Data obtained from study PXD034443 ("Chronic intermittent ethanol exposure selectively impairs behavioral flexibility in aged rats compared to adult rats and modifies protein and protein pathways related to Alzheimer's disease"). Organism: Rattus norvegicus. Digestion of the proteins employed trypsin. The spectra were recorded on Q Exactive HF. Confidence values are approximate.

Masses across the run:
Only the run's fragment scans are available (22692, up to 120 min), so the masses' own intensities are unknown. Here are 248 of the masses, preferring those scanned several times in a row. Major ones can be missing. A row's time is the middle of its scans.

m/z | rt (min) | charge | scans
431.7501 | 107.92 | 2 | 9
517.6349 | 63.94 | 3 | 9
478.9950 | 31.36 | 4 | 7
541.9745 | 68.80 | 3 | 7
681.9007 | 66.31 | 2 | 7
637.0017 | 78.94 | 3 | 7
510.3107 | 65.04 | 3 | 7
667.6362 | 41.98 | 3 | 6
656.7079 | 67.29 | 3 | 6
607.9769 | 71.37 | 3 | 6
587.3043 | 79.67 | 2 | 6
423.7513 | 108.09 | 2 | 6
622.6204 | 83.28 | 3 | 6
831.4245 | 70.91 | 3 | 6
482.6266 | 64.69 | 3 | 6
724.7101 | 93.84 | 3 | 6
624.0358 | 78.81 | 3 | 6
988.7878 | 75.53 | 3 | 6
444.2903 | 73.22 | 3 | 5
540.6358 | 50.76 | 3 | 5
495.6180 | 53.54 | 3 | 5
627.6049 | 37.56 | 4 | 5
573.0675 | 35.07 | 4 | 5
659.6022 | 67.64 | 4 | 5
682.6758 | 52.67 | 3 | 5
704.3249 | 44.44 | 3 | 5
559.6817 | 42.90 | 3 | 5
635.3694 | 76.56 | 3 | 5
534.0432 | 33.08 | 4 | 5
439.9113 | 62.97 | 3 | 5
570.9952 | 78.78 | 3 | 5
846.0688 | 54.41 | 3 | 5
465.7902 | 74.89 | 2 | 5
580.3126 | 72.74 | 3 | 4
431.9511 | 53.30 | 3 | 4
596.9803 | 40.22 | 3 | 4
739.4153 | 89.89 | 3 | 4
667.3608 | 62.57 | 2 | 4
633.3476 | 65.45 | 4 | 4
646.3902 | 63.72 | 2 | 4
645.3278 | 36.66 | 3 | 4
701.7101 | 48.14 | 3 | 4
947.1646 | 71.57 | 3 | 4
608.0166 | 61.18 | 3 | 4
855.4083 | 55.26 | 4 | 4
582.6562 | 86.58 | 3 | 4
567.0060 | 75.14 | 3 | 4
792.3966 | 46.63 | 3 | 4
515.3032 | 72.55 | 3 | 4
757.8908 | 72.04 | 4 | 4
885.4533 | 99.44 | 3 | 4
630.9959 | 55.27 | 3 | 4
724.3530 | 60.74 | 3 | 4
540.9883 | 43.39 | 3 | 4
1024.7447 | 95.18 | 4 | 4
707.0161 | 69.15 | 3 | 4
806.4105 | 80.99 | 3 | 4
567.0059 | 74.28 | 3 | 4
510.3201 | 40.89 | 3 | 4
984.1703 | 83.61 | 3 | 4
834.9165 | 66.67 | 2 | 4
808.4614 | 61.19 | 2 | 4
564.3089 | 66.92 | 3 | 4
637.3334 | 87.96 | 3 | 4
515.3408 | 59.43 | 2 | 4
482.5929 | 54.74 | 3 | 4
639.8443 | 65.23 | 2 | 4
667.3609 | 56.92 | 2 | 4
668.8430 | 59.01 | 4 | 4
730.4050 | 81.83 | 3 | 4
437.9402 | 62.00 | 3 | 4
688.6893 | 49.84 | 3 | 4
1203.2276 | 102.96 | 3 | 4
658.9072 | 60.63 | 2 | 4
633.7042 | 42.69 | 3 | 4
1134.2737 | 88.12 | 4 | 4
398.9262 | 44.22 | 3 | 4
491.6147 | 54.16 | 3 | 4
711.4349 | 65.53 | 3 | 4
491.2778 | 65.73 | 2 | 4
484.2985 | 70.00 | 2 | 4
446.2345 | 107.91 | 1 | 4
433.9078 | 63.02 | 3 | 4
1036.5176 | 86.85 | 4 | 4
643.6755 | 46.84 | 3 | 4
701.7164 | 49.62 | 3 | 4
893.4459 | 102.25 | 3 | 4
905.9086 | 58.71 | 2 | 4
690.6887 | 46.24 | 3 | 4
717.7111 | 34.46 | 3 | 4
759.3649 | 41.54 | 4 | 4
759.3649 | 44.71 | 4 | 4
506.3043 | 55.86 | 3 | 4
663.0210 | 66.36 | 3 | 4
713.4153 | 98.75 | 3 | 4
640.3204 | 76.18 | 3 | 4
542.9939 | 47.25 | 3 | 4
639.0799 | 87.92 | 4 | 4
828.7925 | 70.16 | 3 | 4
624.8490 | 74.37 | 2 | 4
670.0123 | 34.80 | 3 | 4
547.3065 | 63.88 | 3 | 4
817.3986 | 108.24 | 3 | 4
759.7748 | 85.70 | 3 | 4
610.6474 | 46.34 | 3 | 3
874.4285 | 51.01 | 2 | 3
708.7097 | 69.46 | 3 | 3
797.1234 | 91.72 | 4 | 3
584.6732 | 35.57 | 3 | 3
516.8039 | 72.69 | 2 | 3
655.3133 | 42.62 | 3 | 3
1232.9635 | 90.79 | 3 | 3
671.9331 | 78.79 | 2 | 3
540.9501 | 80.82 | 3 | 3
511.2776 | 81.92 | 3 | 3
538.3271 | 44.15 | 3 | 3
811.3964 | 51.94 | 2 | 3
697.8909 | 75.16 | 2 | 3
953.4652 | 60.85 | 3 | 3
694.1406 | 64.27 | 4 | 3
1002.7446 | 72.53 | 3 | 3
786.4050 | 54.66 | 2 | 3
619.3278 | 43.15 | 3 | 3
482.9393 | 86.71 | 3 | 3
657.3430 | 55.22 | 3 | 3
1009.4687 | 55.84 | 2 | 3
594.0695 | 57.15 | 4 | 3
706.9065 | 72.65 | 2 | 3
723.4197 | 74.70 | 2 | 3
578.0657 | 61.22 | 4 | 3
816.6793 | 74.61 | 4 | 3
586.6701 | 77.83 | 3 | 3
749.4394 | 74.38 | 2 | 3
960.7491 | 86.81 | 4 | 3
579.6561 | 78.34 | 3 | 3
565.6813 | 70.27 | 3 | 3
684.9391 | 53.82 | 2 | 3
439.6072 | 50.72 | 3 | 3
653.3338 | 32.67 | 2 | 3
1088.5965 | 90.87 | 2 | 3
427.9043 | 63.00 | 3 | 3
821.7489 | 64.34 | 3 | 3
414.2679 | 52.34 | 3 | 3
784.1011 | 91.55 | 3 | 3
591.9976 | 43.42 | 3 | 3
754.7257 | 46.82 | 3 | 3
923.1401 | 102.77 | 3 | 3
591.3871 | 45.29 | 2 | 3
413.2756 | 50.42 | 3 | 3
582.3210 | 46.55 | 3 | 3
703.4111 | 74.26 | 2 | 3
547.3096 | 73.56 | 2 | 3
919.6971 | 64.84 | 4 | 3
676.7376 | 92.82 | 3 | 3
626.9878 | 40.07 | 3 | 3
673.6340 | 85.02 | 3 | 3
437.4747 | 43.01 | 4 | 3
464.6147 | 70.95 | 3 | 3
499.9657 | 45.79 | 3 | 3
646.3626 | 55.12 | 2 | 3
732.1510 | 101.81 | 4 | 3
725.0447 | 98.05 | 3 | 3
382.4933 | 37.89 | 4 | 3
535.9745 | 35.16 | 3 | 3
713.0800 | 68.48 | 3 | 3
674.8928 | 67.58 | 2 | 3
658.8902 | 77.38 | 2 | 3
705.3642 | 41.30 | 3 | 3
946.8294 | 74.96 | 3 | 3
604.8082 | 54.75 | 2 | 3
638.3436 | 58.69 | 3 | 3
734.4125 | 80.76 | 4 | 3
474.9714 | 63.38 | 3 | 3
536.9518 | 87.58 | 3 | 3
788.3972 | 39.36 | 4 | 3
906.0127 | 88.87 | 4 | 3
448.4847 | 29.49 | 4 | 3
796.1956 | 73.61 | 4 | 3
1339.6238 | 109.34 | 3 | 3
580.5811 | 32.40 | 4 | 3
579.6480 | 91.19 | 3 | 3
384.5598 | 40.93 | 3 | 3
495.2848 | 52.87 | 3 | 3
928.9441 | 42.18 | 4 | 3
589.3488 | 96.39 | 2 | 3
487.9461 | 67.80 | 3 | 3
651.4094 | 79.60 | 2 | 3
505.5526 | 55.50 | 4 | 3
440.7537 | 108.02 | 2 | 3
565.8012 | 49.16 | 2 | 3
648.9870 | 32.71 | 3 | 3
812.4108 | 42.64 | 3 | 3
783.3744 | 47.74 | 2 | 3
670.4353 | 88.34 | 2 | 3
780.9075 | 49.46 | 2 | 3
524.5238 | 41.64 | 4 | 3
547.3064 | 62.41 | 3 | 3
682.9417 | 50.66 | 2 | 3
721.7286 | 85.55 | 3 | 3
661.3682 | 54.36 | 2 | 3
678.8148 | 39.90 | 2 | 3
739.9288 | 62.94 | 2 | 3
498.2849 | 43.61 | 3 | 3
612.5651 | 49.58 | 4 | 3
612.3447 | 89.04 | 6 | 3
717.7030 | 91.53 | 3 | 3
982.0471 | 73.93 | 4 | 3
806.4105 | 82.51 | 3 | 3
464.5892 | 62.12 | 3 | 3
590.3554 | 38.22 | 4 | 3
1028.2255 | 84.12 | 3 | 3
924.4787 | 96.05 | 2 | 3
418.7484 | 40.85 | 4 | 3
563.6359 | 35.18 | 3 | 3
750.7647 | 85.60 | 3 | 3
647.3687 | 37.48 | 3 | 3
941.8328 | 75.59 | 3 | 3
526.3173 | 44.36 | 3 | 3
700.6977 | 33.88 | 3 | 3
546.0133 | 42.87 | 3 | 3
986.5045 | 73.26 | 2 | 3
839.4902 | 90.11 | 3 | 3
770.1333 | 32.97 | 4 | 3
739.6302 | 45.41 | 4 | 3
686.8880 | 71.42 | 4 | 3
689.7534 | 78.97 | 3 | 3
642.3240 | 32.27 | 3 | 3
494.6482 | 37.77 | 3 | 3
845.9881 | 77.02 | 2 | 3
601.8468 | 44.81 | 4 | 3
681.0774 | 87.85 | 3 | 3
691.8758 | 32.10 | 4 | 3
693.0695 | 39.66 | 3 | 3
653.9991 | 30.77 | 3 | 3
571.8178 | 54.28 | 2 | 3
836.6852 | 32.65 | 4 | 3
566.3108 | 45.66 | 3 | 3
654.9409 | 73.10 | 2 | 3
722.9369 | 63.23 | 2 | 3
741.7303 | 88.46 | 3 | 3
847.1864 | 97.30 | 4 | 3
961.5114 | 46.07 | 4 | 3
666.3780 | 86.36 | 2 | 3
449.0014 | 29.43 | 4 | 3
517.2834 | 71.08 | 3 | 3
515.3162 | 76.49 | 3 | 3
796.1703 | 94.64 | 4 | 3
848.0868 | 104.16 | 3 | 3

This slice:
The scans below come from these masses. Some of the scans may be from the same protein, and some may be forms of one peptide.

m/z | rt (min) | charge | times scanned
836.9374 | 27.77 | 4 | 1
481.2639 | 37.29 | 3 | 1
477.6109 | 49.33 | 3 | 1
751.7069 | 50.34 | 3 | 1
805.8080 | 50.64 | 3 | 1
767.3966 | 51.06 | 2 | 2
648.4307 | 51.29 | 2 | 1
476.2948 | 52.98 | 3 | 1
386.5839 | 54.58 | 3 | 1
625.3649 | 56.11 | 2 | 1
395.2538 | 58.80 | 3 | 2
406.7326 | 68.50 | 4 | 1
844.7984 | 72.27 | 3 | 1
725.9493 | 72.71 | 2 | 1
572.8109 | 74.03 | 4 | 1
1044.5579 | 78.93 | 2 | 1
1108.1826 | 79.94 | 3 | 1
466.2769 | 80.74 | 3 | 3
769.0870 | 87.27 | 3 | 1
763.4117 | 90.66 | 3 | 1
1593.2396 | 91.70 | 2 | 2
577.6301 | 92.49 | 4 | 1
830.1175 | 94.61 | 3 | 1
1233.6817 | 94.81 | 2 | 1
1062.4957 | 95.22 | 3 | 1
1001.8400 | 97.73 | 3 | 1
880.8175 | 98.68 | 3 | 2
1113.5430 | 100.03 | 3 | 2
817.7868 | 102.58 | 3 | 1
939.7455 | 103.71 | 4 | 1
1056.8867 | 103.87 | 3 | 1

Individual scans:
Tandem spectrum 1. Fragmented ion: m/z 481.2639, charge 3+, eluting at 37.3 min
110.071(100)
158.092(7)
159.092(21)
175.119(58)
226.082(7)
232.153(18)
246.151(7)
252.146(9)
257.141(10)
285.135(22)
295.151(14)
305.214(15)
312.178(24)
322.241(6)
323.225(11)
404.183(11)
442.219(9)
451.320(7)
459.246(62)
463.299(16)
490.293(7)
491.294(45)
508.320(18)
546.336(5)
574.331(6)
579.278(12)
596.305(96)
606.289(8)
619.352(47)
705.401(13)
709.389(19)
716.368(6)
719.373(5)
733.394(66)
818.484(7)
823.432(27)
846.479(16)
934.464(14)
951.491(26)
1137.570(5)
Suggested sequence: (tmtpro)-WQNIHFHR
ID confidence: 99%
Could also be: none close
Source protein: Calcium/calmodulin-dependent protein kinase type II subunit delta (Camk2d, P15791)
Fragment matches: imm. H = 110.071; y4 = 596.305; b3 = 733.394; y3 = 459.246; y1 = 175.119; b2 = 619.352; b1 = 491.294; y6 = 823.432; y7 = 951.491; y2 = 312.178; internal HF = 285.135; imm. W = 159.092; y5 = 709.389; b4 = 846.479; a1 = 463.299; tag ion = 305.214; y2-NH3 = 295.151; y7-NH3 = 934.464; a3 = 705.401; y4-NH3 = 579.278; internal HF-CO = 257.141; y3-NH3 = 442.219; a4 = 818.484; y1-NH3 = 158.092; b3-NH3 = 716.368

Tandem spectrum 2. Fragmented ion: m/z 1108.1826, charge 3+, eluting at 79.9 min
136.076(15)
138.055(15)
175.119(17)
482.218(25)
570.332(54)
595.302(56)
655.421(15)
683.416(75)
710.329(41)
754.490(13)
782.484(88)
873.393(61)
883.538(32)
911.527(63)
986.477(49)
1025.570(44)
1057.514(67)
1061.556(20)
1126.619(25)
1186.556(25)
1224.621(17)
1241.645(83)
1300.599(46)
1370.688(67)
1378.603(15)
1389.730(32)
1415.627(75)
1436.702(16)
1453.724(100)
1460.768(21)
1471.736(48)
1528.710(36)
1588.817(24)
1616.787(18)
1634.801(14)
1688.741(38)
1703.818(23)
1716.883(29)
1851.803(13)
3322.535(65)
Suggested sequence: (tmtpro)-HQLVENTDETYC(cam)IDNEALYDIC(cam)FR
ID confidence: 99%
Could also be: none close
Source protein: Tubulin beta-5 chain (Tubb5, P69897) (or a close relative)
Fragment matches: b10-H2O = 1453.724; b4 = 782.484; b8 = 1241.645; y11 = 1415.627; b3 = 683.416; y8 = 1057.514; b9 = 1370.688; parent = 3322.535; b5 = 911.527; y6 = 873.393; y4 = 595.302; b2 = 570.332; y7 = 986.477; b10 = 1471.736; y10 = 1300.599; b6 = 1025.570; y5 = 710.329; y13 = 1688.741; y12 = 1528.710; a5 = 883.538; y3 = 482.218; y9 = 1186.556; b7 = 1126.619; b11-H2O = 1616.787; b8-NH3 = 1224.621; y1 = 175.119; a3 = 655.421; imm. Y = 136.076; b11 = 1634.801; y14 = 1851.803; a4 = 754.490

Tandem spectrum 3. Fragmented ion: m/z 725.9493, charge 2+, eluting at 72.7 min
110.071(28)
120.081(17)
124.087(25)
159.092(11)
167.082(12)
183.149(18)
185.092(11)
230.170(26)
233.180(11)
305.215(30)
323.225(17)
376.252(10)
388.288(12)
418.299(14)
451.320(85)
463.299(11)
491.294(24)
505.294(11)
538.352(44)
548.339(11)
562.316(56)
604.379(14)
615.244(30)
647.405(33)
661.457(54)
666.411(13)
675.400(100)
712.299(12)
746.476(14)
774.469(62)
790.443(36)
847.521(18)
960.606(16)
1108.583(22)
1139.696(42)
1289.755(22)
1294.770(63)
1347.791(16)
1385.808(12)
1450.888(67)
Suggested sequence: (tmtpro)-WLGEPIK(tmtpro)
ID confidence: 98%
Could also be: none close
Source protein: Protein arginine N-methyltransferase 5 (Prmt5, A6KGU5)
Fragment matches: y1 = 451.320; parent = 1450.888; y3 = 661.457; b4 = 790.443; tag ion = 305.215; b1 = 491.294; y5 = 847.521; y6 = 960.606; b2 = 604.379; a1 = 463.299; imm. W = 159.092

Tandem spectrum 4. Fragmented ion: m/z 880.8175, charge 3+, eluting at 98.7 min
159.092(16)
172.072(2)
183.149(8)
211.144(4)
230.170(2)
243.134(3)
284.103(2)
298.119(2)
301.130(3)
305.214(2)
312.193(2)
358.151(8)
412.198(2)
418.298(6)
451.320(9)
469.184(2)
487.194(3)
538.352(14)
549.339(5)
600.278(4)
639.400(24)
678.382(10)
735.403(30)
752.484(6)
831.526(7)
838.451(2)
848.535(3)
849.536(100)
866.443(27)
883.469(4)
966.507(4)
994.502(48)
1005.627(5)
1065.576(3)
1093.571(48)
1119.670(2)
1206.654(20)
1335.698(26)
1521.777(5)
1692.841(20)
Suggested sequence: (tmtpro)-LMEGMQVLEWNGVPLTSK(tmtpro)
ID confidence: 99%
Could also be: none close
Source protein: Protein piccolo (Pclo, Q9JKS6)
Fragment matches: y5 = 849.536; b6 = 994.502; b7 = 1093.571; b4 = 735.403; b5 = 866.443; b9 = 1335.698; y3 = 639.400; b8 = 1206.654; b12 = 1692.841; imm. W = 159.092; y2 = 538.352; b3 = 678.382; y1 = 451.320; internal PL-CO = 183.149; internal WNG = 358.151; y5-H2O = 831.526; y4 = 752.484; b1 = 418.298; b2 = 549.339; y7 = 1005.627; b10 = 1521.777; internal PL = 211.144; a6 = 966.507; a7 = 1065.576; internal LE = 243.134; internal WN = 301.130; internal EWNG = 487.194; tag ion = 305.214; internal NG = 172.072; y8 = 1119.670; a5 = 838.451; internal PLT = 312.193

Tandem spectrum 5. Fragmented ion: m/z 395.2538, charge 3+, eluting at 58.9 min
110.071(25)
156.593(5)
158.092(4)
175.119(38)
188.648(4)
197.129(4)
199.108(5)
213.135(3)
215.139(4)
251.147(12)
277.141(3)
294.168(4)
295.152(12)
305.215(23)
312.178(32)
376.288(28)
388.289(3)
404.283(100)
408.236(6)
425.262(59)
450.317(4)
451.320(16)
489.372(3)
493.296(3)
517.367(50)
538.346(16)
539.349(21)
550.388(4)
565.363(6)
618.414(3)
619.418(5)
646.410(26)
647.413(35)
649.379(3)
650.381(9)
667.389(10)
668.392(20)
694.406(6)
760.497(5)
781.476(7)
Suggested sequence: (tmtpro)-VLEILHR
ID confidence: 99%
Could also be: none close
Source protein: Transformation/transcription domain-associated protein (Trrap, A0ABK0M266)
Fragment matches: b1 = 404.283; y3 = 425.262; b2 = 517.367; y1 = 175.119; y2 = 312.178; a1 = 376.288; b3 = 646.410; imm. H = 110.071; tag ion = 305.215; y4 = 538.346; y2-NH3 = 295.152; y5 = 667.389; y3-NH3 = 408.236; y2 2+ = 156.593; y1-NH3 = 158.092; y2-H2O = 294.168; a3 = 618.414; y5-H2O = 649.379; a2 = 489.372; y3 2+ = 213.135

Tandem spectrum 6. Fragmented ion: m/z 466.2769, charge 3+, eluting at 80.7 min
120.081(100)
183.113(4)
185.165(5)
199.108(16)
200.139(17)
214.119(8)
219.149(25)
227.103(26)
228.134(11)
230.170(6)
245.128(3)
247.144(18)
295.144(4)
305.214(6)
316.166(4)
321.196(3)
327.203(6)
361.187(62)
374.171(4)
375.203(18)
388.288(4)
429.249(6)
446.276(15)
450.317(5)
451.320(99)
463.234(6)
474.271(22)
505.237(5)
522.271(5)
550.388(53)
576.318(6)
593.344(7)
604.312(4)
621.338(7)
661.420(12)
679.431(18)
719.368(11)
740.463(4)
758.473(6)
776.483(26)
Suggested sequence: FVNLFPEVK(tmtpro)
ID confidence: 99%
Could also be: none close
Source protein: AP-2 complex subunit alpha-2 (Ap2a2, P18484)
Fragment matches: imm. F = 120.081; y1 = 451.320; b3 = 361.187; y2 = 550.388; internal PE = 227.103; y4 = 776.483; a2 = 219.149; b4 = 474.271; y3 = 679.431; internal NLF = 375.203; b2 = 247.144; internal NL-CO = 200.139; internal PE-CO = 199.108; a4 = 446.276; y3-H2O = 661.420; internal NL = 228.134; internal VN = 214.119; b5 = 621.338; a5 = 593.344; y4-H2O = 758.473; internal VNL = 327.203; tag ion = 305.214; internal FPE = 374.171; b5-NH3 = 604.312; internal FP = 245.128

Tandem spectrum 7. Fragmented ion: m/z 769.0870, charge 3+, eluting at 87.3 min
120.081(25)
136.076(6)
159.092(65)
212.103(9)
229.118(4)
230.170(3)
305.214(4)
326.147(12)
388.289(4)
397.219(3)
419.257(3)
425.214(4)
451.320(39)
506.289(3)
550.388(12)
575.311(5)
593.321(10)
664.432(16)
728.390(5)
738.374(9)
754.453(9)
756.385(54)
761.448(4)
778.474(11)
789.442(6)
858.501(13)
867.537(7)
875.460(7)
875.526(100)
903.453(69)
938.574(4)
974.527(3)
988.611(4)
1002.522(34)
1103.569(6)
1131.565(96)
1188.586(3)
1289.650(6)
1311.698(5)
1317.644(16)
Suggested sequence: (tmtpro)-NSSYFVEWIPNNVK(tmtpro)
ID confidence: 99%
Could also be: none close
Source protein: Tubulin beta-5 chain (Tubb5, P69897) (or a close relative)
Fragment matches: y5 = 875.526; b7 = 1131.565; b5 = 903.453; imm. W = 159.092; b4 = 756.385; y1 = 451.320; b6 = 1002.522; imm. F = 120.081; b8 = 1317.644; y3 = 664.432; y5-NH3 = 858.501; y2 = 550.388; internal PNN = 326.147; y4 = 778.474; b3 = 593.321; internal PN = 212.103; b4-H2O = 738.374; a5 = 875.460; a8 = 1289.650; a7 = 1103.569; imm. Y = 136.076; b3-H2O = 575.311; a4 = 728.390; y6 = 988.611; tag ion = 305.214; y4-NH3 = 761.448; internal VE = 229.118; internal PNNV = 425.214; a6 = 974.527; b1 = 419.257; b2 = 506.289

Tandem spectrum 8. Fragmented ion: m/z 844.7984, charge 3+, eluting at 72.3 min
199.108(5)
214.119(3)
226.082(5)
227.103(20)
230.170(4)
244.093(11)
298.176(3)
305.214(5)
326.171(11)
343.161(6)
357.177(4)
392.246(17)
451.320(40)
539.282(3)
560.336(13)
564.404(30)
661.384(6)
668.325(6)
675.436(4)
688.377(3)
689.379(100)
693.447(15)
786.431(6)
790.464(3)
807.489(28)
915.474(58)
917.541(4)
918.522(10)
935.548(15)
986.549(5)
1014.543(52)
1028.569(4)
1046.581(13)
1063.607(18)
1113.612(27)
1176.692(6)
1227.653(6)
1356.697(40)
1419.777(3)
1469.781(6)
Suggested sequence: (tmtpro)-SPAEPEVVNEIQQNELK(tmtpro)
ID confidence: 99%
Could also be: none close
Source protein: Inositol polyphosphate-5-phosphatase F (Inpp5f, A0A8I5ZLP4)
Fragment matches: b4 = 689.379; b6 = 915.474; b7 = 1014.543; y1 = 451.320; b10 = 1356.697; y2 = 564.404; y4 = 807.489; b8 = 1113.612; internal EP = 227.103; y6 = 1063.607; b1 = 392.246; y5 = 935.548; y3 = 693.447; y6-NH3 = 1046.581; b3 = 560.336; internal PEV = 326.171; internal NE = 244.093; y5-NH3 = 918.522; b9 = 1227.653; internal VNE = 343.161; b5 = 786.431; internal PEVVNE = 668.325; y7 = 1176.692; b11 = 1469.781; a4 = 661.384; internal EP-CO = 199.108; tag ion = 305.214; a7 = 986.549; internal NE-H2O = 226.082; y3-H2O = 675.436; y5-H2O = 917.541; internal NEI = 357.177; internal VN = 214.119; y9 = 1419.777; internal PEVVN = 539.282; y4-NH3 = 790.464

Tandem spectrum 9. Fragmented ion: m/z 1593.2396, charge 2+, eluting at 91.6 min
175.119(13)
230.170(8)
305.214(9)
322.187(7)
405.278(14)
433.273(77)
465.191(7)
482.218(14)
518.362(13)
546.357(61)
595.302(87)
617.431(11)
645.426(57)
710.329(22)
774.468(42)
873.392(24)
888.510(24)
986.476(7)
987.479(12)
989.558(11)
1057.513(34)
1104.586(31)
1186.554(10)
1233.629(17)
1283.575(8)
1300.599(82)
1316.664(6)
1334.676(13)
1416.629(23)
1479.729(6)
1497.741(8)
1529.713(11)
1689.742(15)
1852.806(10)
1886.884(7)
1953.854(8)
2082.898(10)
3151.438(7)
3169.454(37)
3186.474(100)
Compared with scan 2, the neutral mass is about 137.06 Da lighter. The peaks in common include scan 2's y3, y4, y5, y6, y7, y8, y9 and y10. Shifted by that mass: that scan's b2 to 433.273 (b1 here), b3 to 546.357 (b2 here), b4 to 645.426 (b3 here), b5 to 774.468 (b4 here), b6 to 888.510 (b5 here).
Suggested sequence: (tmtpro)-QLVENTDETYC(cam)IDNEALYDIC(cam)FR
ID confidence: 99%
Could also be: none close
Source protein: Tubulin beta-5 chain (Tubb5, P69897) (or a close relative)
Fragment matches: y4 = 595.302; y10 = 1300.599; b1 = 433.273; b2 = 546.357; b3 = 645.426; b4 = 774.468; y8 = 1057.513; b7 = 1104.586; y6 = 873.392; b5 = 888.510; y5 = 710.329; b8 = 1233.629; a1 = 405.278; y3 = 482.218; y1 = 175.119; b9 = 1334.676; a2 = 518.362; a3 = 617.431; b6 = 989.558; y9 = 1186.554; tag ion = 305.214; y10-NH3 = 1283.575; b10 = 1497.741; y3-NH3 = 465.191; y7 = 986.476; y2 = 322.187; b10-H2O = 1479.729; b9-H2O = 1316.664

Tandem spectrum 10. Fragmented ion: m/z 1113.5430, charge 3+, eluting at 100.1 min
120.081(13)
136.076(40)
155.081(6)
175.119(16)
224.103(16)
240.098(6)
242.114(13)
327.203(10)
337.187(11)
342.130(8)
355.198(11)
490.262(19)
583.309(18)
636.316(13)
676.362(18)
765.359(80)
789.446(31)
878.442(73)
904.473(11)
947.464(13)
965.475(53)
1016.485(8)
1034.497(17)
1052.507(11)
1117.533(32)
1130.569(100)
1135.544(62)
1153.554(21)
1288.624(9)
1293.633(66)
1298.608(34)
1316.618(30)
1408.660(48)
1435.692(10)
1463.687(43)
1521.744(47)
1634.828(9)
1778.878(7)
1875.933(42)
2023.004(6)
Suggested sequence: (tmtpro)-DSEEISSTYFPGSIIDYPEDISVSLDR
ID confidence: 99%
Could also be: none close
Source protein: Protein piccolo (Pclo, Q9JKS6)
Fragment matches: y10 = 1130.569; b4 = 765.359; b5 = 878.442; y11 = 1293.633; b8-H2O = 1135.544; b6 = 965.475; y12 = 1408.660; y13 = 1521.744; b10 = 1463.687; y17 = 1875.933; imm. Y = 136.076; b9-H2O = 1298.608; y7 = 789.446; b9 = 1316.618; b8 = 1153.554; y4 = 490.262; internal PGSIID = 583.309; y6 = 676.362; b7-H2O = 1034.497; internal PGS-H2O = 224.103; y1 = 175.119; imm. F = 120.081; b6-H2O = 947.464; b3 = 636.316; internal PGS = 242.114; b7 = 1052.507; internal PGSI = 355.198; y8 = 904.473; a10 = 1435.692; a9 = 1288.624; y14 = 1634.828; internal PED = 342.130; y9-NH3 = 1016.485; y16 = 1778.878; internal PG = 155.081; y18 = 2023.004

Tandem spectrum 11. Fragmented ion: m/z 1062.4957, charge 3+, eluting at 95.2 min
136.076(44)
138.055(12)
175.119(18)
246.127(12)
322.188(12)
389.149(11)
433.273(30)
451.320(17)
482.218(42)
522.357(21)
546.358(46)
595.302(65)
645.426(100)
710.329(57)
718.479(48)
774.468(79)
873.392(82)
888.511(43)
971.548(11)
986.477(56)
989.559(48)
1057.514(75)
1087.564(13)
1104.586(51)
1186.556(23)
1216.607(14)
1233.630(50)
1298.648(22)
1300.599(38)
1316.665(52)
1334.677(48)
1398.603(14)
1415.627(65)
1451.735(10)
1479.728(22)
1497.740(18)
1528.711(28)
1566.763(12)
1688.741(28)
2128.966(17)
Same neutral mass as scan 9, at another charge, but 4 min later. Shared peaks include that scan's y3, y4, y5, y6, y7, y8, y9 and y10.
Suggested sequence: (tmtpro)-QLVENTDETYC(cam)IDNEALYDIC(cam)FR
ID confidence: 99%
Could also be: none close
Source protein: Tubulin beta-5 chain (Tubb5, P69897) (or a close relative)
Fragment matches: b3 = 645.426; y6 = 873.392; b4 = 774.468; y8 = 1057.514; y11 = 1415.627; y4 = 595.302; y5 = 710.329; y7 = 986.477; b9-H2O = 1316.665; b7 = 1104.586; b8 = 1233.630; b9 = 1334.677; b6 = 989.559; b2 = 546.358; imm. Y = 136.076; b5 = 888.511; y3 = 482.218; y10 = 1300.599; b1 = 433.273; y13 = 1688.741; y12 = 1528.711; y9 = 1186.556; b10-H2O = 1479.728; y1 = 175.119; b10 = 1497.740; b15 = 2128.966; b8-NH3 = 1216.607; y11-NH3 = 1398.603; b7-NH3 = 1087.564; y2 = 322.188; b6-H2O = 971.548; internal C(cam)ID = 389.149

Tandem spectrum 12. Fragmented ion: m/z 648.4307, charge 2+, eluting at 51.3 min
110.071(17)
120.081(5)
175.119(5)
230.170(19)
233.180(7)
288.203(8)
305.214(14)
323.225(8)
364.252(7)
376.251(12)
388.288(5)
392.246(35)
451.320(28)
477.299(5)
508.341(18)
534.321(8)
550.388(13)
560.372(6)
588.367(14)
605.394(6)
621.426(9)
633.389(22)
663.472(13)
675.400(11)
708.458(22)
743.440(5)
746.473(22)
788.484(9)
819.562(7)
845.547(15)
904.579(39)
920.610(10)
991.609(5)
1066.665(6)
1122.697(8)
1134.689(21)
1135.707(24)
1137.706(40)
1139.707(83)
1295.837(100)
Suggested sequence: (tmtpro)-ATGVIVK(tmtpro)
ID confidence: 99%
Could also be: none close
Source protein: Multiple PDZ domain protein (Mpdz, O55164)
Fragment matches: y1 = 451.320; b5 = 746.473; b4 = 633.389; b6 = 845.547; tag ion = 305.214; y3 = 663.472; y2 = 550.388; b1 = 376.251; y6 = 920.610; b3 = 534.321; y5 = 819.562; a4 = 605.394; b2 = 477.299

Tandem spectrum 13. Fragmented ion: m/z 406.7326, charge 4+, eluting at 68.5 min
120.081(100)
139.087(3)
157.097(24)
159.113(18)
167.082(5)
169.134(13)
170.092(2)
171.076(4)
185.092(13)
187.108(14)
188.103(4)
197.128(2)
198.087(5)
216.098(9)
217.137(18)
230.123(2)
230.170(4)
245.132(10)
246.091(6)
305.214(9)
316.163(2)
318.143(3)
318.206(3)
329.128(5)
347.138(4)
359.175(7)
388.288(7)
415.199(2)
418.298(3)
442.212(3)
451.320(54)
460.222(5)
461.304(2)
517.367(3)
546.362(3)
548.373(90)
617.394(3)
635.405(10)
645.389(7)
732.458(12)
Suggested sequence: IMNTFSVVPSPK(tmtpro)
ID confidence: 99%
Could also be: none close
Source protein: Tubulin beta-5 chain (Tubb5, P69897) (or a close relative)
Fragment matches: imm. F = 120.081; y2 = 548.373; y1 = 451.320; internal PS-CO = 157.097; internal SV-CO = 159.113; a2 = 217.137; internal SV = 187.108; internal VP-CO = 169.134; internal PS = 185.092; y4 = 732.458; y3 = 635.405; b2 = 245.132; tag ion = 305.214; internal NT = 216.098; b3 = 359.175; internal MN = 246.091; b4 = 460.222; internal PS-H2O = 167.082; internal MNT-H2O = 329.128; internal NT-H2O = 198.087; internal MNT = 347.138; internal NT-CO = 188.103; y3 2+ = 318.206; y3-H2O = 617.394; b4-H2O = 442.212; internal VP = 197.128

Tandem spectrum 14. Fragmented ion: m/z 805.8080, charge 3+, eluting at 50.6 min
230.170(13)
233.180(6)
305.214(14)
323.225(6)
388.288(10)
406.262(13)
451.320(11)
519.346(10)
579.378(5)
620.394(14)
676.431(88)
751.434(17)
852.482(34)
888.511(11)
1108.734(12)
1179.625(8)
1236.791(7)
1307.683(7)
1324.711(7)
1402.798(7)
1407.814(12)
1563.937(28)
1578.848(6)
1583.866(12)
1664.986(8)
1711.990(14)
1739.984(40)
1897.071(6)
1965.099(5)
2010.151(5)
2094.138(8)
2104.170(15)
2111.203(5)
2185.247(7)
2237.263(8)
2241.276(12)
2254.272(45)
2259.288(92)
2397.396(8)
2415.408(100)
Suggested sequence: (tmtpro)-TLTMTPTEQK(tmtpro)PGAK(tmtpro)
ID confidence: 99%
Could also be: none close
Source protein: Oligophrenin-1 (Ophn1, P0CAX5)
Fragment matches: parent = 2415.408; y4 = 676.431; b10 = 1739.984; b5 = 852.482; y9 = 1563.937; b4 = 751.434; a10 = 1711.990; tag ion = 305.214; b3 = 620.394; b1 = 406.262; y5 = 1108.734; internal PTEQK(tmtpro) = 888.511; y1 = 451.320; b2 = 519.346; b8 = 1179.625; y10 = 1664.986; b9 = 1307.683; y6 = 1236.791; y12 = 1897.071; y3 = 579.378; y13 = 2010.151; b13 = 1965.099

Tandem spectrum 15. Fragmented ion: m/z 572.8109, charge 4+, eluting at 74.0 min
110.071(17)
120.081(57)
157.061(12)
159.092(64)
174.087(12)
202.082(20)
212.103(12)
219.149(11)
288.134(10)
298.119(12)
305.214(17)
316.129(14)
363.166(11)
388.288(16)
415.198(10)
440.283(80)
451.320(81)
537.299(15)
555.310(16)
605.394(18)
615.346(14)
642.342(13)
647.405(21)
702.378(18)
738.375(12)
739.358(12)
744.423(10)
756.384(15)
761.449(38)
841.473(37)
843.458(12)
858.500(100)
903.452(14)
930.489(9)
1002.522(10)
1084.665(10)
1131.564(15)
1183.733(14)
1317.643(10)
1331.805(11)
Against scan 7, this peptide measures about 17.02 Da lighter. The peaks in common include that scan's b4, b5, b6, b7, b8 and y1. Shifted by that mass: scan 7's y3 to 647.405, y4 to 761.449, y5 to 858.500.
Suggested sequence: (tmtpro)-NSSYFVEWIPNN(-nh3)VK(tmtpro)
ID confidence: 60%
Could also be: (tmtpro)-NSSYFVEWIPN(-nh3)NVK(tmtpro) (10%)
Too few site-determining ions to place the modification firmly.
Source protein: Tubulin beta-5 chain (Tubb5, P69897) (or a close relative), if the peptide is right
Fragment matches for the leading candidate: y5 = 858.500; y1 = 451.320; imm. W = 159.092; imm. F = 120.081; y4 = 761.449; y5-NH3 = 841.473; y3 = 647.405; tag ion = 305.214; b4 = 756.384; b7 = 1131.564; b5 = 903.452; internal EW = 316.129; internal PN = 212.103; b4-NH3 = 739.358; internal EW-H2O = 298.119; b4-H2O = 738.375; b6 = 1002.522; internal EW-CO = 288.134; y4-NH3 = 744.423; internal VEW = 415.198; b8 = 1317.643

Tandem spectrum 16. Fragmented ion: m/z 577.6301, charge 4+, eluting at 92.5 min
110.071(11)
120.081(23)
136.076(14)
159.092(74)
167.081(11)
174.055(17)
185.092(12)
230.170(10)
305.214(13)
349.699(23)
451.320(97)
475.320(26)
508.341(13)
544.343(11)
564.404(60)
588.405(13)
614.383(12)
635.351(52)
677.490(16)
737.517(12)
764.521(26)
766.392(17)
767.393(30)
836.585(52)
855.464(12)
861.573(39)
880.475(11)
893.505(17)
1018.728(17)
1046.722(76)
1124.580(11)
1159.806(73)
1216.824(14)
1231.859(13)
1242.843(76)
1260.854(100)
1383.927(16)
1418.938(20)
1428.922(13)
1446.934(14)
Suggested sequence: (tmtpro)-K(tmtpro)VPLLTWPSLLK(tmtpro)
ID confidence: 99%
Could also be: none close
Source protein: Ubiquitin carboxyl-terminal hydrolase 19 (Usp19, Q6J1Y9)
Fragment matches: b6 = 1260.854; y1 = 451.320; b6-H2O = 1242.843; b4 = 1046.722; imm. W = 159.092; b5 = 1159.806; y2 = 564.404; b2 = 836.585; y5 = 861.573; y4 = 764.521; a7 = 1418.938; a4 = 1018.728; y3 = 677.490; b7 = 1446.934; tag ion = 305.214; b7-H2O = 1428.922; internal PS = 185.092; b1 = 737.517; internal PS-H2O = 167.081

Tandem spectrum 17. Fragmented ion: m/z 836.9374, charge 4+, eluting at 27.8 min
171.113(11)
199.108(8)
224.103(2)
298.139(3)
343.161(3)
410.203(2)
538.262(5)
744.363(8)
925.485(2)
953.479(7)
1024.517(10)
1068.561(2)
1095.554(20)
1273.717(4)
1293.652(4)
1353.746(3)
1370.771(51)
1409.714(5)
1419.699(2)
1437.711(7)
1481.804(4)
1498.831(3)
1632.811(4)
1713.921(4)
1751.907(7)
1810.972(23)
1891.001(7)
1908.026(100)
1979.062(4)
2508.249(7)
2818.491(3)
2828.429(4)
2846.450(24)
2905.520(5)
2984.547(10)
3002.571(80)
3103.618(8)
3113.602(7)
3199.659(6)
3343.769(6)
Suggested sequence: GSPTPSGTRPTAGQAAPPSQQPPK(tmtpro)PQEQSR
ID confidence: 90%
Could also be: none close
Source protein: Protein piccolo (Pclo, Q9JKS6)
Fragment matches: y14 = 1908.026; y26 = 3002.571; y9 = 1370.771; y13 = 1810.972; internal PT-CO = 171.113; y26-H2O = 2984.547; internal PT = 199.108; y27 = 3103.618; y6 = 744.363; b16 = 1437.711; y14-NH3 = 1891.001; internal PPSQQ = 538.262; a16 = 1409.714; y25 = 2905.520; y12 = 1713.921; y15 = 1979.062; y8 = 1273.717; y10-NH3 = 1481.804; y10 = 1498.831; y24 = 2818.491; b4 = 343.161; y9-NH3 = 1353.746; internal PPSQ = 410.203; b16-H2O = 1419.699; b3-H2O = 224.103

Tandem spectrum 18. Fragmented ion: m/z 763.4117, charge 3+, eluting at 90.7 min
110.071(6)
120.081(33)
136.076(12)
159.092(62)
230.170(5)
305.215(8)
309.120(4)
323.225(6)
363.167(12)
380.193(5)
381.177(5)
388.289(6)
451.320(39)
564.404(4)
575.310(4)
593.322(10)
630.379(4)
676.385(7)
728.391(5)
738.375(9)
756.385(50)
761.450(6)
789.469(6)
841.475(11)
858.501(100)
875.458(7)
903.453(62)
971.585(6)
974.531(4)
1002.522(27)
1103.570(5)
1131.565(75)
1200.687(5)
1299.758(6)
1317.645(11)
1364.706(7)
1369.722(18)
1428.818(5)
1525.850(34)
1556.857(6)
Compared with scan 7, the neutral mass is about 17.03 Da lighter. The peaks in common include scan 7's b3, b4, b5, b6, b7, b8 and y1. Moved by the same mass: that scan's y4 to 761.450, y5 to 858.501, y6 to 971.585.
Suggested sequence: (tmtpro)-NSSYFVEWIPNN(-nh3)VK(tmtpro)
ID confidence: 65%
Could also be: (tmtpro)-NSSYFVEWIPN(-nh3)NVK(tmtpro) (5%)
Too few site-determining ions to place the modification firmly.
Source protein: Tubulin beta-5 chain (Tubb5, P69897) (or a close relative), if the peptide is right
Fragment matches for the leading candidate: y5 = 858.501; b7 = 1131.565; b5 = 903.453; imm. W = 159.092; b4 = 756.385; y1 = 451.320; imm. F = 120.081; b6 = 1002.522; imm. Y = 136.076; y5-NH3 = 841.475; b8 = 1317.645; b3 = 593.322; b4-H2O = 738.375; tag ion = 305.215; a5 = 875.458; y6 = 971.585; y4 = 761.450; a7 = 1103.570; a4 = 728.391; a6 = 974.531; y3-NH3 = 630.379; b3-H2O = 575.310; internal PNN(-nh3) = 309.120

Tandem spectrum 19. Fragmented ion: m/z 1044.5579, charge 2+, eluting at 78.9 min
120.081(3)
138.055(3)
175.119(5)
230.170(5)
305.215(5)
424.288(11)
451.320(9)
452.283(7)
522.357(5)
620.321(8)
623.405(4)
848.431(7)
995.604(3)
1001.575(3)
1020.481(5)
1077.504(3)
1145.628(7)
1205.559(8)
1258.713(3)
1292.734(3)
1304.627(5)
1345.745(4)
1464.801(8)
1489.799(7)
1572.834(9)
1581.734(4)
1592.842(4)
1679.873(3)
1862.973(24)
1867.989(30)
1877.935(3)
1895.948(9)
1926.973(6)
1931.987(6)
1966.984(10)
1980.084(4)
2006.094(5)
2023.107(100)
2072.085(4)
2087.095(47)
Suggested sequence: (tmtpro)-FM(ox)GSSLGSGLGTLGNTIR
ID confidence: 90%
Could also be: none close
Source protein: Protein piccolo (Pclo, Q9JKS6)
Fragment matches: a1 = 424.288; y17-CH4SO = 1572.834; b13-CH4SO = 1464.801; y12 = 1145.628; b1 = 452.283; y16 = 1489.799; y1 = 175.119; tag ion = 305.215; y14 = 1345.745; imm. F = 120.081; y10 = 1001.575; y13 = 1258.713

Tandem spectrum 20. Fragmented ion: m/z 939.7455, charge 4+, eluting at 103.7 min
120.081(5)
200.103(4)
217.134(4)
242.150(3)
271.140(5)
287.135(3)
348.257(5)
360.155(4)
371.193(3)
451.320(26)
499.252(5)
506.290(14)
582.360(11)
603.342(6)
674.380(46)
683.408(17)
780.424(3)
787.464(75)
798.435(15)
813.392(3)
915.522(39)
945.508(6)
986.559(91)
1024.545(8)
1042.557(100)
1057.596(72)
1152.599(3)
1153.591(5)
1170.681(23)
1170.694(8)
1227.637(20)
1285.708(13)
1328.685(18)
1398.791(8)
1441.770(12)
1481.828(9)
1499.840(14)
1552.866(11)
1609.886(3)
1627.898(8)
Suggested sequence: (tmtpro)-SNPAIQAAIDLTAGAAGGTAC(cam)VLTGQPFDTMK(tmtpro)
ID confidence: 99%
Could also be: none close
Source protein: Mitochondrial ornithine transporter 1 (Slc25a15, A0A0G2K309)
Fragment matches: y6 = 1042.557; b7 = 986.559; b5 = 787.464; b8 = 1057.596; b4 = 674.380; b6 = 915.522; y1 = 451.320; b9 = 1170.681; y8 = 1227.637; y9 = 1328.685; y3 = 683.408; y4 = 798.435; b2 = 506.290; b12 = 1499.840; b10 = 1285.708; y10 = 1441.770; y2 = 582.360; b13-H2O = 1552.866; b12-H2O = 1481.828; b14 = 1627.898; y6-H2O = 1024.545; b11 = 1398.791; b3 = 603.342; y5 = 945.508; internal QAA = 271.140; imm. F = 120.081; y7-NH3 = 1153.591; internal QA = 200.103; internal PFD = 360.155; internal IQ = 242.150; internal AAID = 371.193; b14-H2O = 1609.886; y4-H2O = 780.424; internal TGQ = 287.135; y7-H2O = 1152.599

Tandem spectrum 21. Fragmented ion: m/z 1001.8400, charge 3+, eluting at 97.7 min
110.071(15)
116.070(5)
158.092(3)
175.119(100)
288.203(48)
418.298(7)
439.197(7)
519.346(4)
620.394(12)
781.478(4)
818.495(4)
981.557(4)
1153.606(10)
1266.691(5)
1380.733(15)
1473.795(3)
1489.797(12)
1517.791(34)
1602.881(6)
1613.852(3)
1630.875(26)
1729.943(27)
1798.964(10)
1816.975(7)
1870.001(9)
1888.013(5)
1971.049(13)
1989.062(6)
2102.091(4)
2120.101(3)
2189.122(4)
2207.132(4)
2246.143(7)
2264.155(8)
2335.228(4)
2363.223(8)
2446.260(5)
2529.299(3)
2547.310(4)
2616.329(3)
Suggested sequence: (tmtpro)-LTTPTYGDLNHLVSATMSGVTTC(triox)LR
ID confidence: 90%
Could also be: none close
Source protein: Tubulin beta-5 chain (Tubb5, P69897) (or a close relative)
Fragment matches: y1 = 175.119; y2 = 288.203; b11 = 1517.791; b13 = 1729.943; b12 = 1630.875; b10 = 1380.733; imm. H = 110.071; b16-H2O = 1971.049; a11 = 1489.797; b3 = 620.394; b8 = 1153.606; b14-H2O = 1798.964; b15-H2O = 1870.001; b20 = 2363.223; b19 = 2264.155; b14 = 1816.975; b1 = 418.298; y3 = 439.197; b19-H2O = 2246.143; b16 = 1989.062; a12 = 1602.881; b15 = 1888.013; b9 = 1266.691; b21-H2O = 2446.260; b5 = 818.495; b2 = 519.346; b18 = 2207.132; b17-H2O = 2102.091; b6 = 981.557; b18-H2O = 2189.122; a20 = 2335.228; b22-H2O = 2547.310; y1-NH3 = 158.092; b17 = 2120.101; b12-NH3 = 1613.852

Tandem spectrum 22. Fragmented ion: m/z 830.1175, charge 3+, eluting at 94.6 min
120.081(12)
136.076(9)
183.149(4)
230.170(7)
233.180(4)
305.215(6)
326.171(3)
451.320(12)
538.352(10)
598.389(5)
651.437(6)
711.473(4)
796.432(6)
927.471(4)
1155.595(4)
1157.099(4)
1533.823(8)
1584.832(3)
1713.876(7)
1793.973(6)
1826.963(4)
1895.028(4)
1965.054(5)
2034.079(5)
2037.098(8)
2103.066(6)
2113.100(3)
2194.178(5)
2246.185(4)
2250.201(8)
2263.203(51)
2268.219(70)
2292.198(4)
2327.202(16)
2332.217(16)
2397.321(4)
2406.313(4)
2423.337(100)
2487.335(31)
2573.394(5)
Suggested sequence: (tmtpro)-M(ox)AATFIGNSTAIQELFK(tmtpro) and a sodium ion in place of a proton (+21.982 Da), position not fixed by the fragments
ID confidence: 40%
Could also be: none close
Source protein: a variant or close relative of Tubulin beta-5 chain (Tubb5, P69897), if the peptide is right
Fragment matches: y1 = 451.320; imm. F = 120.081; y16 = 2037.098; y11 = 1533.823; b14-CH4SO = 1713.876; y13 = 1793.973; tag ion = 305.215; y2 = 598.389; b15-CH4SO = 1826.963; y3 = 711.473; y14 = 1895.028

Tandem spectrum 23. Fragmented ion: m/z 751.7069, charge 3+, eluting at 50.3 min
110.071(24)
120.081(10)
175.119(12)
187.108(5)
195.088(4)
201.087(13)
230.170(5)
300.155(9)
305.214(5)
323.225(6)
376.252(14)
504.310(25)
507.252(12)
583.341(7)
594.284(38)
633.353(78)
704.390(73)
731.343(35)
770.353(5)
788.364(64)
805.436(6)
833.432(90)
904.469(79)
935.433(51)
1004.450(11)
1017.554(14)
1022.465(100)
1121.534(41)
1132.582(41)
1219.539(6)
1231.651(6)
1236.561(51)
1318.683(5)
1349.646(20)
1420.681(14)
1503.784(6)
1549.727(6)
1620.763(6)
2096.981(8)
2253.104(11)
Suggested sequence: (tmtpro)-AQEAEALDVSFGHSSSSAR
ID confidence: 99%
Could also be: none close
Source protein: Protein piccolo (Pclo, Q9JKS6)
Fragment matches: y10 = 1022.465; b5 = 833.432; b6 = 904.469; b3 = 633.353; b4 = 704.390; y8 = 788.364; y12 = 1236.561; y9 = 935.433; y11 = 1121.534; b8 = 1132.582; y6 = 594.284; y7 = 731.343; b2 = 504.310; imm. H = 110.071; y13 = 1349.646; y14 = 1420.681; b7 = 1017.554; b1 = 376.252; internal EA = 201.087; y5 = 507.252; y1 = 175.119; y10-H2O = 1004.450; parent = 2253.104; imm. F = 120.081; internal ALD = 300.155; b9 = 1231.651; y12-NH3 = 1219.539; a5 = 805.436; y15 = 1549.727; y16 = 1620.763; internal VS = 187.108; b10 = 1318.683; y8-H2O = 770.353; tag ion = 305.214; internal GH = 195.088

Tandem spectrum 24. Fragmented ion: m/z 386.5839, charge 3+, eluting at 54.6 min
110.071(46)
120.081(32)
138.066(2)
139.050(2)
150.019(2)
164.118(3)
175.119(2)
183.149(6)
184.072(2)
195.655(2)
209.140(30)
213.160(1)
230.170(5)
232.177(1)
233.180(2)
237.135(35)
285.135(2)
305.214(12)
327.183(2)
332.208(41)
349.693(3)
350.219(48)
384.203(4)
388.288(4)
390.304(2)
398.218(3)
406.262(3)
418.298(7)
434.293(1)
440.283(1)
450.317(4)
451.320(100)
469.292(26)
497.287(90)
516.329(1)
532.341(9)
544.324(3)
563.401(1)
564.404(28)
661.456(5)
Suggested sequence: HVLFPLK(tmtpro)
ID confidence: 98%
Could also be: none close
Source protein: Tyrosine--tRNA ligase, cytoplasmic (Yars1, Q4KM49)
Fragment matches: y1 = 451.320; b4 = 497.287; b3 = 350.219; imm. H = 110.071; b3-H2O = 332.208; b2 = 237.135; imm. F = 120.081; a2 = 209.140; y2 = 564.404; a4 = 469.292; tag ion = 305.214; y3 = 661.456; internal VL = 213.160; y1-NH3 = 434.293

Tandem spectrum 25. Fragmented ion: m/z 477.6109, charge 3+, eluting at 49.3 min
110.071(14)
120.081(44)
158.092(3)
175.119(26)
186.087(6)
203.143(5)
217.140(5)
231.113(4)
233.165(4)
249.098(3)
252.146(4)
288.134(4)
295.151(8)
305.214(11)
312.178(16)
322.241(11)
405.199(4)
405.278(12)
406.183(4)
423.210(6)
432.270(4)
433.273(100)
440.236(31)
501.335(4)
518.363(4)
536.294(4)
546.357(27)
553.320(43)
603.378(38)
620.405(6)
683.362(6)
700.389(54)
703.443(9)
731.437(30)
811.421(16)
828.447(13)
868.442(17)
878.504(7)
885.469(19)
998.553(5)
Suggested sequence: (tmtpro)-QLGQFLQHR
ID confidence: 99%
Could also be: none close
Source protein: AP-2 complex subunit alpha-2 (Ap2a2, P18484)
Fragment matches: b1 = 433.273; y5 = 700.389; imm. F = 120.081; y4 = 553.320; b3 = 603.378; y3 = 440.236; b4 = 731.437; b2 = 546.357; y1 = 175.119; y7 = 885.469; y7-NH3 = 868.442; y6-NH3 = 811.421; y2 = 312.178; imm. H = 110.071; y6 = 828.447; a1 = 405.278; tag ion = 305.214; a4 = 703.443; y2-NH3 = 295.151; b5 = 878.504; y3-NH3 = 423.210; internal GQ = 186.087; y5-NH3 = 683.362; y8 = 998.553; a2 = 518.363; y4-NH3 = 536.294; y1-NH3 = 158.092

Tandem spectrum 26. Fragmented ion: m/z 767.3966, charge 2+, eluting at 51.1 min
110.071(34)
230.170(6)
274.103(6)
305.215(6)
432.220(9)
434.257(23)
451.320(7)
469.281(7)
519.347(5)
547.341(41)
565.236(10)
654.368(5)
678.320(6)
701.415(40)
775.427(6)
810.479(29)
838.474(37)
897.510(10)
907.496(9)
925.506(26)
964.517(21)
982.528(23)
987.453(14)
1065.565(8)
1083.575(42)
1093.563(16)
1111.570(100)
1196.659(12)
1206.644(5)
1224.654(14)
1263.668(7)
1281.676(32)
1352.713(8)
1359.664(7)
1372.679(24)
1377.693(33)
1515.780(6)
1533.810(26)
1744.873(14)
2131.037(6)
Suggested sequence: (tmtpro)-EIPGHSGEIGAY
ID confidence: 99%
Could also be: none close
Source protein: Protein piccolo (Pclo, Q9JKS6)
Fragment matches: b8 = 1111.570; a8 = 1083.575; b2 = 547.341; b4 = 701.415; b5 = 838.474; imm. H = 110.071; b10 = 1281.676; a5 = 810.479; b6 = 925.506; b7 = 982.528; b1 = 434.257; b7-H2O = 964.517; b8-H2O = 1093.563; y10 = 987.453; b9 = 1224.654; a9 = 1196.659; internal PGHSGE = 565.236; a6 = 897.510; b6-H2O = 907.496; b11 = 1352.713; b10-H2O = 1263.668; internal SGE = 274.103; tag ion = 305.215; a2 = 519.347; b9-H2O = 1206.644

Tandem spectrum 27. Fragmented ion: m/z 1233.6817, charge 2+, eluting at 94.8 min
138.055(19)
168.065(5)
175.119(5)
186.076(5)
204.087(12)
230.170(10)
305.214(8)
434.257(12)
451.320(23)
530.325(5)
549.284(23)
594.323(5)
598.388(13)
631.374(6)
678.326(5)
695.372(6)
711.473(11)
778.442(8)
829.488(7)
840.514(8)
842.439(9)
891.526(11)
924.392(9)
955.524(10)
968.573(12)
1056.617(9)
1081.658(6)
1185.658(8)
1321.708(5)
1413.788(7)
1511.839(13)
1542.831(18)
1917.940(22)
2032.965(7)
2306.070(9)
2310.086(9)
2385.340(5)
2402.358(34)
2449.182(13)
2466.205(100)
Suggested sequence: (tmtpro)-MSATFIGNSTAIQELFK(tmtpro)
ID confidence: 45%
Could also be: (tmtpro)-M(ox)AATFIGNSTAIQELFK(tmtpro) (25%); (tmtpro)-MASTFIGNSTAIQELFK(tmtpro) (20%)
More than one sequence is compatible with the scan.
Source protein: Tubulin beta-2A chain (Tubb2a, P85108) (or a close relative), if the peptide is right
Fragment matches for the leading candidate: y1 = 451.320; y11 = 1511.839; y2 = 598.388; y5 = 968.573; y3 = 711.473; b6 = 955.524; b5 = 842.439; y4 = 840.514; tag ion = 305.214; b4 = 695.372; y6 = 1081.658; b3 = 594.323

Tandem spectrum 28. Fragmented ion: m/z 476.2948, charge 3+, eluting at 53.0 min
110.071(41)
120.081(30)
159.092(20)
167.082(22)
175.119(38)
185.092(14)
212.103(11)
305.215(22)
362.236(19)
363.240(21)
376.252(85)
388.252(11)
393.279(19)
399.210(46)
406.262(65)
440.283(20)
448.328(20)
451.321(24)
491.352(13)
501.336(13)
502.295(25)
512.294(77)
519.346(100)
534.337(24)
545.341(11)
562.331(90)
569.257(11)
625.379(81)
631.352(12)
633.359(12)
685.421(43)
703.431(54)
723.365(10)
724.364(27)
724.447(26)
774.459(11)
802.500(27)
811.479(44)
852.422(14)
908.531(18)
Suggested sequence: (tmtpro)-TIPSVIISHR
ID confidence: 99%
Could also be: none close
Source protein: Transformation/transcription domain-associated protein (Trrap, A0ABK0M266)
Fragment matches: b2 = 519.346; y5 = 625.379; y4 = 512.294; b1 = 406.262; b4 = 703.431; y3 = 399.210; y7 = 811.479; b4-H2O = 685.421; imm. H = 110.071; y1 = 175.119; b5 = 802.500; y6 = 724.447; tag ion = 305.215; internal PS-H2O = 167.082; y8 = 908.531; internal PS = 185.092; a2 = 491.352; b2-H2O = 501.336

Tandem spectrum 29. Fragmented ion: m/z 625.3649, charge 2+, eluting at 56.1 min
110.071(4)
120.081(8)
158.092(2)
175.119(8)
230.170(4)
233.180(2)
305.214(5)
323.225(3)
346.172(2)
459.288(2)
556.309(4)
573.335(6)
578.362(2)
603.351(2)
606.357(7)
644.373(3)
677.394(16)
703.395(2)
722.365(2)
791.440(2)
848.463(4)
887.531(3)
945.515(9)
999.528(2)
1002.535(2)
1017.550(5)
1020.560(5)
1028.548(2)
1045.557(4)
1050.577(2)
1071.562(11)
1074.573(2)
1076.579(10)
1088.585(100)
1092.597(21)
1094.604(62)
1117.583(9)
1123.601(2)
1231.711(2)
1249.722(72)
Suggested sequence: (tmtpro)-PGFAPLTSR
ID confidence: 99%
Could also be: none close
Source protein: Tubulin beta-5 chain (Tubb5, P69897) (or a close relative)
Fragment matches: parent = 1249.722; b4 = 677.394; y1 = 175.119; imm. F = 120.081; b3 = 606.357; y5 = 573.335; tag ion = 305.214; y5-NH3 = 556.309; y8 = 848.463; y6 = 644.373; b6 = 887.531; a3 = 578.362; b2 = 459.288; y1-NH3 = 158.092; y3-NH3 = 346.172; y7 = 791.440

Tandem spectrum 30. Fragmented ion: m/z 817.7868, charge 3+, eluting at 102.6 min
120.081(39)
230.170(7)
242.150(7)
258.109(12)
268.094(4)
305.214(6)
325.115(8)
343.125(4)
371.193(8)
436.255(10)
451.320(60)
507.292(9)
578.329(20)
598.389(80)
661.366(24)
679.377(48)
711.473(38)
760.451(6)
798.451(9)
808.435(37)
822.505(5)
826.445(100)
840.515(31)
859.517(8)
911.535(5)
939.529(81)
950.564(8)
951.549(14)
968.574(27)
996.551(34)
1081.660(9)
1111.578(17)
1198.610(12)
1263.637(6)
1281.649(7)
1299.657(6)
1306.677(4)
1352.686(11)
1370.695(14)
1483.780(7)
Suggested sequence: (tmtpro)-MAATFIGN(deam)STAIQELFK(tmtpro)
ID confidence: 99%
Could also be: none close
Source protein: a variant or close relative of Tubulin beta-5 chain (Tubb5, P69897)
Fragment matches: b5 = 826.445; b6 = 939.529; y2 = 598.389; y1 = 451.320; b4 = 679.377; imm. F = 120.081; y3 = 711.473; b5-H2O = 808.435; b7 = 996.551; y4 = 840.515; y5 = 968.574; b4-H2O = 661.366; b3 = 578.329; b8 = 1111.578; y5-NH3 = 951.549; b11 = 1370.695; internal QE = 258.109; b9 = 1198.610; b11-H2O = 1352.686; b1 = 436.255; b2 = 507.292; y6 = 1081.660; a5 = 798.451; internal IQE = 371.193; y5-H2O = 950.564; b10-H2O = 1281.649; b12 = 1483.780; internal IQ = 242.150; b10 = 1299.657; tag ion = 305.214; y4-H2O = 822.505; a6 = 911.535

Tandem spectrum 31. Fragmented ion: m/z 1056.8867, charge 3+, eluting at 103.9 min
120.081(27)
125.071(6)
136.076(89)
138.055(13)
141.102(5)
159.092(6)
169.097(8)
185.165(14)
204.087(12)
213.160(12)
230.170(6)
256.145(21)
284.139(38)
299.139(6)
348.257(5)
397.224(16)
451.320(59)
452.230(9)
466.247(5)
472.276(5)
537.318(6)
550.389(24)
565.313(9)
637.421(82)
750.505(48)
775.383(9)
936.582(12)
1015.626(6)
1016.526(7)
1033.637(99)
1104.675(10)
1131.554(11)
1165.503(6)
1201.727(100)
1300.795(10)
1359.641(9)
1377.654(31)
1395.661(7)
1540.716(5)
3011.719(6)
Suggested sequence: IVTSASTDLQDYTYYFVPAPWLSVK(tmtpro)
ID confidence: 99%
Could also be: none close
Source protein: AP-2 complex subunit alpha-2 (Ap2a2, P18484)
Fragment matches: y8 = 1201.727; y6 = 1033.637; imm. Y = 136.076; y3 = 637.421; y1 = 451.320; y4 = 750.505; internal PW = 284.139; b13-H2O = 1377.654; imm. F = 120.081; y2 = 550.389; internal PW-CO = 256.145; internal PWL = 397.224; a2 = 185.165; y5 = 936.582; b2 = 213.160; b11 = 1131.554; y7 = 1104.675; y9 = 1300.795; internal PAPWL = 565.313; b8 = 775.383; internal PAPW = 452.230; internal PA = 169.097; b10 = 1016.526; b13 = 1395.661; y6-H2O = 1015.626; imm. W = 159.092; b5 = 472.276; internal PA-CO = 141.102; b14-H2O = 1540.716

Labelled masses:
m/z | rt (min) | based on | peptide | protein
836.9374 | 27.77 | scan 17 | GSPTPSGTRPTAGQAAPPSQQPPK(tmtpro)PQEQSR | Pclo
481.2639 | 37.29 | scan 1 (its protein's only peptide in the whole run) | (tmtpro)-WQNIHFHR | Camk2d (rests on one peptide)
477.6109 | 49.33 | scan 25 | (tmtpro)-QLGQFLQHR | Ap2a2
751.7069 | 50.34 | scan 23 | (tmtpro)-AQEAEALDVSFGHSSSSAR | Pclo
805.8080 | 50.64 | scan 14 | (tmtpro)-TLTMTPTEQK(tmtpro)PGAK(tmtpro) | Ophn1
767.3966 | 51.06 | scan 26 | (tmtpro)-EIPGHSGEIGAY | Pclo
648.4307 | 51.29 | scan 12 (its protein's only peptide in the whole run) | (tmtpro)-ATGVIVK(tmtpro) | Mpdz (rests on one peptide)
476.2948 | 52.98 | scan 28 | (tmtpro)-TIPSVIISHR | Trrap
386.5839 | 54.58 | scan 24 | HVLFPLK(tmtpro) | Yars1
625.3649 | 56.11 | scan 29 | (tmtpro)-PGFAPLTSR | Tubb5 (or a close relative)
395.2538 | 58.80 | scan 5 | (tmtpro)-VLEILHR | Trrap
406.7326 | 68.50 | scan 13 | IMNTFSVVPSPK(tmtpro) | Tubb5 (or a close relative)
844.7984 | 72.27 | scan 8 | (tmtpro)-SPAEPEVVNEIQQNELK(tmtpro) | Inpp5f
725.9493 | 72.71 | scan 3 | (tmtpro)-WLGEPIK(tmtpro) | Prmt5
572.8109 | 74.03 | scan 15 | (tmtpro)-NSSYFVEWIPNN(-nh3)VK(tmtpro) (uncertain) | Tubb5 (or a close relative), if the peptide is right
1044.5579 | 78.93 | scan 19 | (tmtpro)-FM(ox)GSSLGSGLGTLGNTIR | Pclo
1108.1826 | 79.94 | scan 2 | (tmtpro)-HQLVENTDETYC(cam)IDNEALYDIC(cam)FR | Tubb5 (or a close relative)
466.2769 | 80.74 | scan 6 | FVNLFPEVK(tmtpro) | Ap2a2
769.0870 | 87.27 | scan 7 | (tmtpro)-NSSYFVEWIPNNVK(tmtpro) | Tubb5 (or a close relative)
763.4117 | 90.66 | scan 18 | (tmtpro)-NSSYFVEWIPNN(-nh3)VK(tmtpro) (uncertain) | Tubb5 (or a close relative), if the peptide is right
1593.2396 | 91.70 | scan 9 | (tmtpro)-QLVENTDETYC(cam)IDNEALYDIC(cam)FR | Tubb5 (or a close relative)
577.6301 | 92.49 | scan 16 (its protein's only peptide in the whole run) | (tmtpro)-K(tmtpro)VPLLTWPSLLK(tmtpro) | Usp19 (rests on one peptide)
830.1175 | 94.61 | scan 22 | (tmtpro)-M(ox)AATFIGNSTAIQELFK(tmtpro) and a sodium ion in place of a proton (+21.982 Da), position not fixed by the fragments (only a guess) | a variant or close relative of Tubb5, if the peptide is right
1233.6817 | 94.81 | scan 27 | (tmtpro)-MSATFIGNSTAIQELFK(tmtpro) (only a guess) | Tubb2a (or a close relative), if the peptide is right
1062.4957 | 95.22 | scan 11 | (tmtpro)-QLVENTDETYC(cam)IDNEALYDIC(cam)FR | Tubb5 (or a close relative)
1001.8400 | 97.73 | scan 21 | (tmtpro)-LTTPTYGDLNHLVSATMSGVTTC(triox)LR | Tubb5 (or a close relative)
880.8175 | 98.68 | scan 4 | (tmtpro)-LMEGMQVLEWNGVPLTSK(tmtpro) | Pclo
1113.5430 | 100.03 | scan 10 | (tmtpro)-DSEEISSTYFPGSIIDYPEDISVSLDR | Pclo
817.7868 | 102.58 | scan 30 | (tmtpro)-MAATFIGN(deam)STAIQELFK(tmtpro) | a variant or close relative of Tubb5
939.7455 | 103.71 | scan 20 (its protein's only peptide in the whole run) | (tmtpro)-SNPAIQAAIDLTAGAAGGTAC(cam)VLTGQPFDTMK(tmtpro) | Slc25a15 (rests on one peptide)
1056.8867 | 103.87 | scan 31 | IVTSASTDLQDYTYYFVPAPWLSVK(tmtpro) | Ap2a2

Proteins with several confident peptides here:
- Scans 2, 7, 9, 11, 13, 21, 29 and 30: 7 peptides of Tubulin beta-5 chain (Tubb5, P69897) or of its close relatives. Scans 15, 18 and 22 may belong here too.
- Scans 4, 10, 17, 19, 23 and 26: 6 peptides of Protein piccolo (Pclo, Q9JKS6). These scans cover residues 825-854, 2169-2195, 4201-4218, 4264-4282, 4468-4479 and 4495-4512 of its 5085 residues.
- Scans 5 and 28: 2 peptides of Transformation/transcription domain-associated protein (Trrap, A0ABK0M266). These scans cover residues 93-99 and 998-1007 of its 3899 residues.
- Scans 6, 25 and 31: 3 peptides of AP-2 complex subunit alpha-2 (Ap2a2, P18484). These scans cover residues 236-260, 332-340 and 547-555 of its 938 residues.